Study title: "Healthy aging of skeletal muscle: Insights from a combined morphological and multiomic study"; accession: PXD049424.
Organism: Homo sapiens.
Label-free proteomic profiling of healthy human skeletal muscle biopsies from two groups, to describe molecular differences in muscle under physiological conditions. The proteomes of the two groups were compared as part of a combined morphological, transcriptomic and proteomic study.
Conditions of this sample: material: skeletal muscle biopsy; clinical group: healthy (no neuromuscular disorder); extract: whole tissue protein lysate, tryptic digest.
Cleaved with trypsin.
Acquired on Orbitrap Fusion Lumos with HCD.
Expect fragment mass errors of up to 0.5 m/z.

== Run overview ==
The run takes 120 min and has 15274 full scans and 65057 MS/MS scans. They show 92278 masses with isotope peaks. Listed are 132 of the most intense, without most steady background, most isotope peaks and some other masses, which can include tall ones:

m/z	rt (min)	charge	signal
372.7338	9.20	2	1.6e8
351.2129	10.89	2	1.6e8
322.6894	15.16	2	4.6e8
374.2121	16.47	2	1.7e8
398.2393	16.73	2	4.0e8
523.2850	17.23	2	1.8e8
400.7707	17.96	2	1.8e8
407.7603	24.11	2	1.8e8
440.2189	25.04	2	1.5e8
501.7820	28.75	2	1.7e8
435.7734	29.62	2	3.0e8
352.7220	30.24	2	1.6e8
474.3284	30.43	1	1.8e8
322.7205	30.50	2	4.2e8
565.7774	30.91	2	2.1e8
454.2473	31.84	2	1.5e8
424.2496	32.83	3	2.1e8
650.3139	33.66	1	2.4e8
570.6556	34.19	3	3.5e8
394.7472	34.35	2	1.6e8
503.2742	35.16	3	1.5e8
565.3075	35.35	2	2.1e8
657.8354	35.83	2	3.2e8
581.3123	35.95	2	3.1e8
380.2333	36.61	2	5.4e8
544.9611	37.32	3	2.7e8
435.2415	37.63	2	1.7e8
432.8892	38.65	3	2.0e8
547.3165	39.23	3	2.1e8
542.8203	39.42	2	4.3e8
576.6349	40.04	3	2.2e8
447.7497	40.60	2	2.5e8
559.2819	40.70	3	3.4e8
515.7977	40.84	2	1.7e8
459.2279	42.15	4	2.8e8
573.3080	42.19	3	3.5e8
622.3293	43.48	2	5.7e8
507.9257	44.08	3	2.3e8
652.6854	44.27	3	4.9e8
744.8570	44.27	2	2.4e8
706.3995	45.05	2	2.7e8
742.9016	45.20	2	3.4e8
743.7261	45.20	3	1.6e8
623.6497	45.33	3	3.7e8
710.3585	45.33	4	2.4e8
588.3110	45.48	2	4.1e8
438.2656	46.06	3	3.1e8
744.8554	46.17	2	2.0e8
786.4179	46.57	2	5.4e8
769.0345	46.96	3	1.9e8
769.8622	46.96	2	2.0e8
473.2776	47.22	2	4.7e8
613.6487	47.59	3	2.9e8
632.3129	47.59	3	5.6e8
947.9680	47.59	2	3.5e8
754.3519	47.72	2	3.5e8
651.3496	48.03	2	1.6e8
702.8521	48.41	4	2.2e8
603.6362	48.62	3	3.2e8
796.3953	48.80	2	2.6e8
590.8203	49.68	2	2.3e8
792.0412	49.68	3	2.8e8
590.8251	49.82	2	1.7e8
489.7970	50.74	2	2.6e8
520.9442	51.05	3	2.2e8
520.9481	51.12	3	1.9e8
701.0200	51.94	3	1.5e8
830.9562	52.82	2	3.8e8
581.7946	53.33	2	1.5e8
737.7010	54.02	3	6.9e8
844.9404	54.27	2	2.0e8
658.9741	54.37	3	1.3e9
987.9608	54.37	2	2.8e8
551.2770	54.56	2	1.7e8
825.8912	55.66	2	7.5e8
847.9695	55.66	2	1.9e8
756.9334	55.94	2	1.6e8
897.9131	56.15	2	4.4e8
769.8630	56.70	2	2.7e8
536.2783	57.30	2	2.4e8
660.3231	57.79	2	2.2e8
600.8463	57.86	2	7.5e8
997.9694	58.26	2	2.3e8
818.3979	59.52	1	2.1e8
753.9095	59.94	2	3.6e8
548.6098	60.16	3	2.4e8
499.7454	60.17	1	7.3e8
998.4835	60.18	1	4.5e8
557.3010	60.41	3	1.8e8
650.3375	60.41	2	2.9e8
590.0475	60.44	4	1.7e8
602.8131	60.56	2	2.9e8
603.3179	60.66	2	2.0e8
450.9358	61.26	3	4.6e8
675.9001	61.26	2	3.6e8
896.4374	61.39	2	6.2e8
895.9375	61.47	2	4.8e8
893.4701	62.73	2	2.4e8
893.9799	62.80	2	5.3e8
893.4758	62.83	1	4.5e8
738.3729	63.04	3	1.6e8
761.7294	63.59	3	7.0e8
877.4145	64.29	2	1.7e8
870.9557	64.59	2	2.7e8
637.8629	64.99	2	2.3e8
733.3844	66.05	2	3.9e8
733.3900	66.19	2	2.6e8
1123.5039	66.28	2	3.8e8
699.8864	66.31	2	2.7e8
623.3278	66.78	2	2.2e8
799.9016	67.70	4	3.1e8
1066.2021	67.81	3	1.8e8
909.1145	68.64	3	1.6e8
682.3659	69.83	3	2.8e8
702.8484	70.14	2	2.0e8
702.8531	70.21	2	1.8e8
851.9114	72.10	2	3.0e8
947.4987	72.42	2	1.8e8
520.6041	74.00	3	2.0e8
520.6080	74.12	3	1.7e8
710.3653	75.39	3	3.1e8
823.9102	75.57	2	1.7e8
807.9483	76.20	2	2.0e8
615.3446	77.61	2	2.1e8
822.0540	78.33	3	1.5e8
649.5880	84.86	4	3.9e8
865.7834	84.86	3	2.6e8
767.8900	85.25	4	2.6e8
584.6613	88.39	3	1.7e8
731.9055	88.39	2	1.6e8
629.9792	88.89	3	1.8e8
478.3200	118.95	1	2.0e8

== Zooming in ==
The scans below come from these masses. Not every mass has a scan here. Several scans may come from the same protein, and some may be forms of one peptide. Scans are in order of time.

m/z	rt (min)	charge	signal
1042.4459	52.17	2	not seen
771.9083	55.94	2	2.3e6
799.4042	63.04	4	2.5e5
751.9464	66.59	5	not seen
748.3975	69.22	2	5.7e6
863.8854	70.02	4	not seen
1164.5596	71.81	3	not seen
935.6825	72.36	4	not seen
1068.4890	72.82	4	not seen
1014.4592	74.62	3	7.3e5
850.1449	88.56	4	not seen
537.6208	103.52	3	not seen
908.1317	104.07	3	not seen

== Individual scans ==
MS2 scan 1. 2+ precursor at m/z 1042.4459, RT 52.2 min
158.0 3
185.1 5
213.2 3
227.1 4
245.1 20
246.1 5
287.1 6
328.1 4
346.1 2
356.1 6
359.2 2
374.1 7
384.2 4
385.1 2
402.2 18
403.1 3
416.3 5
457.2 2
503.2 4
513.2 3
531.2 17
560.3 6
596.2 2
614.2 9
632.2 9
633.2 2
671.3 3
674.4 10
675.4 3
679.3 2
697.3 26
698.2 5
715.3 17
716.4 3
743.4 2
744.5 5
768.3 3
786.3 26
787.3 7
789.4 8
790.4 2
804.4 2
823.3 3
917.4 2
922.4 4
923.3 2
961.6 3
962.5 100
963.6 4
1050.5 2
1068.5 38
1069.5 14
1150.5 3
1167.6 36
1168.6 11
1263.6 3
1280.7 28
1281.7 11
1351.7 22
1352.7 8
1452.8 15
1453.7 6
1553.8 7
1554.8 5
Potential peptides: {"C(cam)DEDETTALVC(cam)DN(deam)GSGLVK": "medium", "C(cam)DDEETTALVC(cam)DNGSGLVK with an M+1 precursor": "very low", "C(cam)DEDETTALVC(cam)DNGSGLVK with an M+1 precursor": "very low"}
Identified fragments under the best match:
m/z 359.2: y(3)
m/z 416.3: y(4)
m/z 503.2: y(5)
m/z 560.3: y(6)
m/z 632.2: b(5)-NH3
m/z 633.2: b(5)-NH3 iso1
m/z 823.3: a(7)
m/z 922.4: b(8)
m/z 923.3: b(8) iso1
m/z 962.5: y(18) 2+

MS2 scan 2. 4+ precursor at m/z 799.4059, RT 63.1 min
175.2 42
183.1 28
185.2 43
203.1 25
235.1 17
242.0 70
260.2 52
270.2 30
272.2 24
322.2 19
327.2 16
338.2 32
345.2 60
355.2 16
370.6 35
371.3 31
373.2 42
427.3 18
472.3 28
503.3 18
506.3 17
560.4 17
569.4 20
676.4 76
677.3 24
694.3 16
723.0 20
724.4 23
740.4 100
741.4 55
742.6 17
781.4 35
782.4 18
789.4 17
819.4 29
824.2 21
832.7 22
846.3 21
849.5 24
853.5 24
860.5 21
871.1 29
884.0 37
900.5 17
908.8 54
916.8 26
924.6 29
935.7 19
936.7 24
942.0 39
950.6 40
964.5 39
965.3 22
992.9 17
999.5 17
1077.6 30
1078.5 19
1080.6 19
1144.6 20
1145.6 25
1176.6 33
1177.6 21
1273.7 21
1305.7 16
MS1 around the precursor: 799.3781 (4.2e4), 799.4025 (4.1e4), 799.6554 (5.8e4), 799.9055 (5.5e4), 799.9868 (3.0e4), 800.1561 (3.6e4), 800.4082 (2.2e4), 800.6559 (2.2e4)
Potential peptides: {"TTGIVLDSGD(-h2o)GVTHNVPIYEGYALPHAIM(ox)R": "very low", "TTGIVLD(-h2o)SGDGVTHNVPIYEGYALPHAIM(ox)R": "very low", "TTGIVLDSGDGVT(-h2o)HNVPIYEGYALPHAIM(ox)R": "very low", "TTGIVLDS(-h2o)GDGVTHNVPIYEGYALPHAIM(ox)R": "very low"}
Identified fragments under the best match:
m/z 175.2: y(1)
m/z 203.1: b(2)
m/z 260.2: b(3)
m/z 322.2: y(2)
m/z 345.2: a(4)
m/z 355.2: b(4)-H2O
m/z 373.2: b(4)
m/z 427.3: y(7) 2+
m/z 472.3: b(5)
m/z 506.3: y(4)
m/z 740.4: y(6)
m/z 741.4: y(6) iso1
m/z 832.7: y(23) 3+
m/z 853.5: y(7)
m/z 871.1: b(18)-H2O 2+ or y(24) 3+
m/z 908.8: y(25) 3+
m/z 924.6: y(8)
m/z 999.5: y(17) 2+
m/z 1144.6: y(10)
m/z 1176.6: y(21) 2+
m/z 1273.7: y(11)
m/z 1305.7: y(24) 2+

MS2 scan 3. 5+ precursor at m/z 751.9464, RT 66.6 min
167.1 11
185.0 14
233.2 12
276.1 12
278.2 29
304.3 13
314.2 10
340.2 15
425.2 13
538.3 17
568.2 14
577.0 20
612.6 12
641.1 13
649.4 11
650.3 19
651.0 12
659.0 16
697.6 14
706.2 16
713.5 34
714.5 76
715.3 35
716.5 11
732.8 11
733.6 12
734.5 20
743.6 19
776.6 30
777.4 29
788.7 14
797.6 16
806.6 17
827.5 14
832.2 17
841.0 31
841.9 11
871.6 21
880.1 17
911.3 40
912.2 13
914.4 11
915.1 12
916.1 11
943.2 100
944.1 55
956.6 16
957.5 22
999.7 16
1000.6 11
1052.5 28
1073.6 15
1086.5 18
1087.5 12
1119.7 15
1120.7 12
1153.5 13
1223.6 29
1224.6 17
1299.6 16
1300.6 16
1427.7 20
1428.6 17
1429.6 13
Potential peptides: {"FRC(gsh)PETLFQPSFIGM(ox)ESAGIHETTYNSIMK": "low"}
Identified fragments:
m/z 278.2: y(2)
m/z 304.3: b(2)
m/z 577.0: b(7) 2+
m/z 650.3: b(8) 2+
m/z 697.6: y(12) 2+
m/z 714.5: b(9) 2+
m/z 776.6: y(14) 2+
m/z 806.6: b(11) 2+
m/z 841.0: y(15) 2+
m/z 880.1: b(12) 2+
m/z 914.4: y(16) 2+
m/z 943.2: y(17) 2+
m/z 957.5: y(8)
m/z 999.7: y(18) 2+
m/z 1086.5: y(9)
m/z 1087.5: y(9) iso1
m/z 1223.6: y(10)
m/z 1224.6: y(10) iso1
m/z 1299.6: b(8)
m/z 1300.6: b(8) iso1
m/z 1427.7: b(9)
m/z 1428.6: b(9) iso1

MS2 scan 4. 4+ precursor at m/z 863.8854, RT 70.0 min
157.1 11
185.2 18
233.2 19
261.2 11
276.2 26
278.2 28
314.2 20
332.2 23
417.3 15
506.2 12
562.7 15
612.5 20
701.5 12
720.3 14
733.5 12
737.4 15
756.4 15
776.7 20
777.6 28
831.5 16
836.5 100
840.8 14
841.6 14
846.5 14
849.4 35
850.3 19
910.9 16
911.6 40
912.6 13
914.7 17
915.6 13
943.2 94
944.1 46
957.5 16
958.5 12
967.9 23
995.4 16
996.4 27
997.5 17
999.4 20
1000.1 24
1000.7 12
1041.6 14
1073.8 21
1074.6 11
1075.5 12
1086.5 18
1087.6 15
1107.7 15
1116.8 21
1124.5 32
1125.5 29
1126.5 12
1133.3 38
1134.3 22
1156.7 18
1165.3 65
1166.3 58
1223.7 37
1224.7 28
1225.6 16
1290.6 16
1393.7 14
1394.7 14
Potential peptides: {"C(gsh)PETLFQPSFIGM(ox)ESAGIHETTYNSIMK": "fairly high"}
Identified fragments:
m/z 261.2: y(2)-NH3
m/z 278.2: y(2)
m/z 506.2: b(2)
m/z 612.5: y(10) 2+
m/z 737.4: y(6)-H2O
m/z 776.7: y(14) 2+
m/z 849.4: b(5)
m/z 850.3: b(5) iso1
m/z 914.7: y(16) 2+
m/z 943.2: y(17) 2+
m/z 957.5: y(8)
m/z 958.5: y(8) iso1
m/z 996.4: b(6)
m/z 997.5: b(6) iso1
m/z 999.4: y(18) 2+
m/z 1086.5: y(9)
m/z 1087.6: y(9) iso1
m/z 1107.7: y(20)-H2O 2+
m/z 1116.8: y(20) 2+
m/z 1124.5: b(7)
m/z 1165.3: y(21) 2+
m/z 1223.7: y(10)
m/z 1224.7: y(10) iso1
m/z 1393.7: y(12)
m/z 1394.7: y(12) iso1

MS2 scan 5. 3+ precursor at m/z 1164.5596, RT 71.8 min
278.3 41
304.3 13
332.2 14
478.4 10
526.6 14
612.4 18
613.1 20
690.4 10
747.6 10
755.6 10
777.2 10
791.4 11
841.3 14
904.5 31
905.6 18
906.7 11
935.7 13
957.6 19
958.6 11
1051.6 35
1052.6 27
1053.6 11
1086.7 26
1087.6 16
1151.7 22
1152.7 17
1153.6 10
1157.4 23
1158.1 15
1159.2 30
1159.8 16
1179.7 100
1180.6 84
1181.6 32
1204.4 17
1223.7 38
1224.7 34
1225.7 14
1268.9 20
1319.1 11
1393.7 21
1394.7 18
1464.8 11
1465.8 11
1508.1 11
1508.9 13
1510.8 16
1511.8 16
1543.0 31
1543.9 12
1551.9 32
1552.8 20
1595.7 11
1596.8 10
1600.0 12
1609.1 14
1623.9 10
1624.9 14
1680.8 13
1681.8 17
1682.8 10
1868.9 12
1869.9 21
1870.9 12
Against scan 4, the neutral mass is about 39.14 Da heavier. The peaks in common include that scan's y(2), y(8), y(9), y(10), y(10) 2+ and y(12).
Potential peptides: {"FRC(cam)PETLFQPSFIGMESAGIHETTYNSIMK": "fairly high"}
Identified fragments:
m/z 278.3: y(2)
m/z 304.3: b(2)
m/z 478.4: y(4)
m/z 526.6: b(8) 2+
m/z 612.4: y(10) 2+
m/z 690.4: b(5)
m/z 755.6: y(6)
m/z 791.4: b(6)
m/z 841.3: y(15) 2+ or b(14) 2+
m/z 904.5: b(7)
m/z 905.6: b(7) iso1
m/z 957.6: y(8)
m/z 958.6: y(8) iso1
m/z 1051.6: b(8)
m/z 1052.6: b(8) iso1
m/z 1086.7: y(9)
m/z 1087.6: y(9) iso1
m/z 1157.4: y(21) 2+
m/z 1179.7: b(9)
m/z 1180.6: b(9) iso1
m/z 1223.7: y(10)
m/z 1224.7: y(10) iso1
m/z 1319.1: b(23) 2+
m/z 1393.7: y(12)
m/z 1394.7: y(12) iso1
m/z 1464.8: y(13)
m/z 1465.8: y(13) iso1
m/z 1508.1: b(26) 2+
m/z 1510.8: b(12)
m/z 1511.8: b(12) iso1
m/z 1551.9: y(14)
m/z 1552.8: y(14) iso1
m/z 1623.9: b(13)
m/z 1680.8: y(15) or b(14)
m/z 1868.9: y(17)

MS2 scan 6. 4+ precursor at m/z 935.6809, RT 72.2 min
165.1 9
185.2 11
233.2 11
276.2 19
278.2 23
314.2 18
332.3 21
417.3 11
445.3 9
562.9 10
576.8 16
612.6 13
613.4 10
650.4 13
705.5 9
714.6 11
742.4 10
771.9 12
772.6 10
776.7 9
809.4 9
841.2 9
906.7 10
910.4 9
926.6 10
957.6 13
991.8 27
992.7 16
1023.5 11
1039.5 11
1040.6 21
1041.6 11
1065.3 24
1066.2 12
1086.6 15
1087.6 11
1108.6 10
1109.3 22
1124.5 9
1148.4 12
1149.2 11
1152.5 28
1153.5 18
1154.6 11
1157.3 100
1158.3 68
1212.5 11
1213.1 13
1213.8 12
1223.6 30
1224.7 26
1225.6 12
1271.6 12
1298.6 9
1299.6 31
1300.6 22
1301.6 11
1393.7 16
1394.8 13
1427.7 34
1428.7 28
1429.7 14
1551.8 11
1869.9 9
Against scan 5, this peptide measures about 248.04 Da heavier. Recurring here: scan 5's y(2), y(8), y(9), y(10), y(10) 2+, y(12), y(14) and y(21) 2+. Shifted by that mass, divided by the ion's charge: that scan's b(6) to 1039.5, b(7) to 1152.5, b(8) to 1299.6, b(8) 2+ to 650.4, b(9) to 1427.7.
Potential peptides: {"FRC(gsh)PETLFQPSFIGMESAGIHETTYNSIMK": "fairly high"}
Identified fragments:
m/z 276.2: a(2)
m/z 278.2: y(2)
m/z 576.8: b(7) 2+
m/z 612.6: y(10) 2+
m/z 650.4: b(8) 2+
m/z 714.6: b(9) 2+
m/z 771.9: y(21) 3+
m/z 776.7: y(14) 2+
m/z 809.4: b(4)
m/z 841.2: y(15) 2+
m/z 906.7: y(16) 2+
m/z 910.4: a(5)
m/z 957.6: y(8)
m/z 991.8: y(18) 2+
m/z 1039.5: b(6)
m/z 1065.3: y(19) 2+
m/z 1086.6: y(9)
m/z 1087.6: y(9) iso1
m/z 1108.6: y(20) 2+
m/z 1124.5: a(7)
m/z 1152.5: b(7)
m/z 1153.5: b(7) iso1
m/z 1157.3: y(21) 2+
m/z 1223.6: y(10)
m/z 1224.7: y(10) iso1
m/z 1271.6: a(8)
m/z 1299.6: b(8)
m/z 1300.6: b(8) iso1
m/z 1393.7: y(12)
m/z 1394.8: y(12) iso1
m/z 1427.7: b(9)
m/z 1428.7: b(9) iso1
m/z 1551.8: y(14)

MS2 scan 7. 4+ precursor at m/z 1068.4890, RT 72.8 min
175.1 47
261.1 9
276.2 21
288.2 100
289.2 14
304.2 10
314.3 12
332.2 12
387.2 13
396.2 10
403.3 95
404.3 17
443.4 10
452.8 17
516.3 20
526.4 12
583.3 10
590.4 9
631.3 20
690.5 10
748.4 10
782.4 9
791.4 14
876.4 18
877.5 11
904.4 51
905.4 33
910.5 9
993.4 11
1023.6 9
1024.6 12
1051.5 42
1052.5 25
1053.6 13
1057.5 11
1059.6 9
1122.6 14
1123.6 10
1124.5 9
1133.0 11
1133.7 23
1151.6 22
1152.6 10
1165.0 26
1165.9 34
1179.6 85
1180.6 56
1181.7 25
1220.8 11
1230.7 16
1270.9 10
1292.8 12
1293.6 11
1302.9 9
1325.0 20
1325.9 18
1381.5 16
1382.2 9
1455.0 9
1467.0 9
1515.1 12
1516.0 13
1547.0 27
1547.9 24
Compared with scan 5, this peptide measures about 779.27 Da heavier. Recurring here: scan 5's b(2), b(6), b(7), b(8), b(8) 2+ and b(9). Moved by the same mass, divided by the ion's charge: scan 5's y(2) to 1057.5 (y(8) here), y(21) 2+ to 1547.0 (y(27) 2+ here).
Potential peptides: {"FRC(cam)PETLFQPSFIGMESAGIHETTYNSIM(ox)KC(triox)DIDIR": "fairly high"}
Identified fragments:
m/z 175.1: y(1)
m/z 276.2: a(2)
m/z 288.2: y(2)
m/z 304.2: b(2)
m/z 396.2: b(6) 2+
m/z 403.3: y(3)
m/z 404.3: y(3) iso1
m/z 452.8: b(7) 2+
m/z 516.3: y(4)
m/z 526.4: b(8) 2+
m/z 590.4: b(9) 2+
m/z 631.3: y(5)
m/z 782.4: y(6)
m/z 791.4: b(6)
m/z 876.4: a(7)
m/z 904.4: b(7)
m/z 905.4: b(7) iso1
m/z 910.5: y(7)
m/z 1051.5: b(8)
m/z 1052.5: b(8) iso1
m/z 1057.5: y(8)
m/z 1122.6: y(19) 2+
m/z 1151.6: a(9)
m/z 1165.9: y(20) 2+
m/z 1179.6: b(9)
m/z 1180.6: b(9) iso1
m/z 1230.7: y(21) 2+
m/z 1325.0: y(23) 2+
m/z 1381.5: y(24) 2+
m/z 1455.0: y(25) 2+
m/z 1547.0: y(27) 2+

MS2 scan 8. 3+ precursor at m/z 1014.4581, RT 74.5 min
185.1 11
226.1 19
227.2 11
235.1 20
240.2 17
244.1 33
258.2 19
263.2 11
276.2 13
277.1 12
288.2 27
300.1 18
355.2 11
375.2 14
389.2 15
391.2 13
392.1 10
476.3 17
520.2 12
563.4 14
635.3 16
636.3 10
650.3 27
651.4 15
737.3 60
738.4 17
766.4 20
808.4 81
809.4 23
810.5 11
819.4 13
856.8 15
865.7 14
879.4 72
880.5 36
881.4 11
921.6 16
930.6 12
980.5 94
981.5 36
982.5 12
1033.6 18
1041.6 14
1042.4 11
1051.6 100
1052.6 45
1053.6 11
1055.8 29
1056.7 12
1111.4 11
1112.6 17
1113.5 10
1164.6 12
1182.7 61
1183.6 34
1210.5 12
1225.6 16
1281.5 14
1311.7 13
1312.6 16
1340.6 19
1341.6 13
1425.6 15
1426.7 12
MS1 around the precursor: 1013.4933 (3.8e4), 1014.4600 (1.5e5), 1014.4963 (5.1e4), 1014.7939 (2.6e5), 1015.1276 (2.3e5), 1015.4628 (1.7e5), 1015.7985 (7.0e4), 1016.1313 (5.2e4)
Potential peptides: {"EKLC(gsh)YVALDFENEMATAASSSSLEK": "fairly high"}
Identified fragments:
m/z 240.2: b(2)-H2O
m/z 258.2: b(2)
m/z 276.2: y(2)
m/z 389.2: y(3)
m/z 476.3: y(4)
m/z 563.4: y(5)
m/z 650.3: y(6)
m/z 651.4: y(6) iso1
m/z 737.3: y(7)
m/z 738.4: y(7) iso1
m/z 808.4: y(8)
m/z 809.4: y(8) iso1
m/z 865.7: b(12) 2+
m/z 879.4: y(9)
m/z 880.5: y(9) iso1
m/z 921.6: b(13)-H2O 2+
m/z 930.6: b(13) 2+
m/z 980.5: y(10)
m/z 981.5: y(10) iso1
m/z 1033.6: y(11)-H2O
m/z 1041.6: b(6) or y(20)-H2O 2+
m/z 1051.6: y(11)
m/z 1052.6: y(11) iso1
m/z 1112.6: b(7)
m/z 1113.5: b(7) iso1
m/z 1182.7: y(12)
m/z 1183.6: y(12) iso1
m/z 1225.6: b(8)
m/z 1311.7: y(13)
m/z 1312.6: a(9)
m/z 1340.6: b(9)
m/z 1341.6: b(9) iso1
m/z 1425.6: y(14)
m/z 1426.7: y(14) iso1

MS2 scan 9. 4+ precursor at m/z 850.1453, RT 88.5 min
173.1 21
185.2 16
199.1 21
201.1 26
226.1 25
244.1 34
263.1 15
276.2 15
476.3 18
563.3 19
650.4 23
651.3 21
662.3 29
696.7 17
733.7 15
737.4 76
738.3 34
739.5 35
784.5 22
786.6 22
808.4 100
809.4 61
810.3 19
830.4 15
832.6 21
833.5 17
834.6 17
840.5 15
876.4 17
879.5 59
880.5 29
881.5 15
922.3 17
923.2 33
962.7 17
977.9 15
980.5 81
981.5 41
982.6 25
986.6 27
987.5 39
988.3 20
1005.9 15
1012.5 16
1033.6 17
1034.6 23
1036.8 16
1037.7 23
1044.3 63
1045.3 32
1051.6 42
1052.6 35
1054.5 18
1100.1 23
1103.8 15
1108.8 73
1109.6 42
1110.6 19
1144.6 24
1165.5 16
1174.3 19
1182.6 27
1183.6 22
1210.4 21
Potential peptides: {"DIKEKLC(gsh)YVALDFENEMATAASSSSLEK": "low"}
Identified fragments:
m/z 201.1: a(2)
m/z 244.1: b(4) 2+
m/z 276.2: y(2)
m/z 476.3: y(4)
m/z 563.3: y(5)
m/z 650.4: y(6)
m/z 737.4: y(7)
m/z 738.3: y(7) iso1
m/z 739.5: b(16) 3+
m/z 808.4: y(8)
m/z 809.4: y(8) iso1
m/z 879.5: y(9)
m/z 880.5: y(9) iso1
m/z 980.5: y(10)
m/z 981.5: y(10) iso1
m/z 1034.6: y(11)-NH3
m/z 1044.3: b(15) 2+
m/z 1051.6: y(11)
m/z 1052.6: y(11) iso1
m/z 1108.8: b(16) 2+
m/z 1174.3: b(17) 2+
m/z 1182.6: y(12)
m/z 1183.6: y(12) iso1

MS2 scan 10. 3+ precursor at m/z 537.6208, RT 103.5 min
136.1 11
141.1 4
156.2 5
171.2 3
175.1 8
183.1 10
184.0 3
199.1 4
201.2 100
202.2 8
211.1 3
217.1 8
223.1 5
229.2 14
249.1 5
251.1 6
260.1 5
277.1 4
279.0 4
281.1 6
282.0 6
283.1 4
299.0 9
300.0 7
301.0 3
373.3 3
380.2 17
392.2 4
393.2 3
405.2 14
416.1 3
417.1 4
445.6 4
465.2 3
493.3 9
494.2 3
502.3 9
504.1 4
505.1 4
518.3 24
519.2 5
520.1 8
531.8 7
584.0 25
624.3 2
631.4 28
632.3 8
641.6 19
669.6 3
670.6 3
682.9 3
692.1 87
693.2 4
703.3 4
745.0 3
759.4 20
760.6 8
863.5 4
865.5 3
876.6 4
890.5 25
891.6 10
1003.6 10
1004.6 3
Potential peptides: {"DLTDYLMKILTER": "high"}
Identified fragments:
m/z 136.1: imm. Y
m/z 175.1: y(1)
m/z 201.2: a(2)
m/z 211.1: b(2)-H2O
m/z 229.2: b(2)
m/z 380.2: y(6) 2+
m/z 405.2: y(3)
m/z 493.3: y(8)-H2O 2+ or y(12)-H2O 3+
m/z 502.3: y(8) 2+
m/z 518.3: y(4)
m/z 519.2: y(4) iso1
m/z 584.0: y(9) 2+
m/z 631.4: y(5)
m/z 641.6: y(10) 2+
m/z 692.1: y(11) 2+
m/z 759.4: y(6)
m/z 760.6: y(6) iso1
m/z 890.5: y(7)
m/z 891.6: y(7) iso1
m/z 1003.6: y(8)
m/z 1004.6: y(8) iso1

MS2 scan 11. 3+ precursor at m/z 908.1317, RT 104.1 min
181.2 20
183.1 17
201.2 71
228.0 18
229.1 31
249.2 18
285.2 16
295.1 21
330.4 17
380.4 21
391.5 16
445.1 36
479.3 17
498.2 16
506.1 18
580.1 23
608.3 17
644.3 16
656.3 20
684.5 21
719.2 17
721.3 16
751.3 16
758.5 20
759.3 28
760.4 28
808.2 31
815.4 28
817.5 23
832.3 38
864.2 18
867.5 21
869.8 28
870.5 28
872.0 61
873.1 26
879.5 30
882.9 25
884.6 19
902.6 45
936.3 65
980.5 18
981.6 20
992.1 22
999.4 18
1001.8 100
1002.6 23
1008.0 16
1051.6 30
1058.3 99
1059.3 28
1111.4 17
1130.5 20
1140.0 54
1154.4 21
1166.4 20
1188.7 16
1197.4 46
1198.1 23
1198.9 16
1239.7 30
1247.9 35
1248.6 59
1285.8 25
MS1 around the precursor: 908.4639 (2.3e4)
Relative to scan 10, the neutral mass is about 1111.53 Da heavier. The peaks in common include that scan's b(2). Shifted by that mass, divided by the ion's charge: that scan's y(6) 2+ to 936.3 (y(16) 2+ here), y(8) 2+ to 1058.3 (y(18) 2+ here), y(9) 2+ to 1140.0 (y(19) 2+ here), y(10) 2+ to 1197.4 (y(20) 2+ here), y(11) 2+ to 1247.9 (y(21) 2+ here).
Potential peptides: {"DLTDYLMKILTERGYSFVTTAER": "high"}
Identified fragments:
m/z 201.2: a(2)
m/z 229.1: b(2)
m/z 330.4: b(3)
m/z 445.1: b(4)
m/z 608.3: b(5)
m/z 644.3: y(11) 2+
m/z 719.2: b(12) 2+
m/z 721.3: b(6)
m/z 759.3: y(13) 2+
m/z 815.4: y(14) 2+
m/z 832.3: y(21) 3+
m/z 872.0: y(15) 2+
m/z 936.3: y(16) 2+
m/z 980.5: b(8)
m/z 1001.8: y(17) 2+
m/z 1058.3: y(18) 2+
m/z 1130.5: y(10)
m/z 1140.0: y(19) 2+
m/z 1197.4: y(20) 2+
m/z 1247.9: y(21) 2+

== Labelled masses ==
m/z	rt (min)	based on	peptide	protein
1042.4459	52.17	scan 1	C(cam)DEDETTALVC(cam)DN(deam)GSGLVK (uncertain)	ACTA1, if the peptide is right
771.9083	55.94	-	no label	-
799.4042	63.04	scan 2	TTGIVLDSGD(-h2o)GVTHNVPIYEGYALPHAIM(ox)R (only a guess)	ACTA1 (or a close relative), if the peptide is right
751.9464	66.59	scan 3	FRC(gsh)PETLFQPSFIGM(ox)ESAGIHETTYNSIMK (uncertain)	ACTA1 (or a close relative), if the peptide is right
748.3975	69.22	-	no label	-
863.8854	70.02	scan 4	C(gsh)PETLFQPSFIGM(ox)ESAGIHETTYNSIMK	ACTA1 (or a close relative)
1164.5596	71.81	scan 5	FRC(cam)PETLFQPSFIGMESAGIHETTYNSIMK	ACTA1 (or a close relative)
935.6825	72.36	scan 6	FRC(gsh)PETLFQPSFIGMESAGIHETTYNSIMK	ACTA1 (or a close relative)
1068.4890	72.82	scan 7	FRC(cam)PETLFQPSFIGMESAGIHETTYNSIM(ox)KC(triox)DIDIR	ACTA1 (or a close relative)
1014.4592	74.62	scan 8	EKLC(gsh)YVALDFENEMATAASSSSLEK	ACTA1 (or a close relative)
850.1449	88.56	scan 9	DIKEKLC(gsh)YVALDFENEMATAASSSSLEK (only a guess)	ACTA1 (or a close relative), if the peptide is right
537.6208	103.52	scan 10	DLTDYLMKILTER	ACTA1 (or a close relative)
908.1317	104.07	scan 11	DLTDYLMKILTERGYSFVTTAER	ACTA1 (or a close relative)

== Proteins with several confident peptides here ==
- Scans 4, 5, 6, 7, 8, 10 and 11: 6 peptides of Actin, alpha skeletal muscle (ACTA1, P68133). These scans cover residues 186-208, 216-240 and 257-292 of its 377 residues. Each could also come from a close relative. Scans 1, 2, 3 and 9 may belong here too.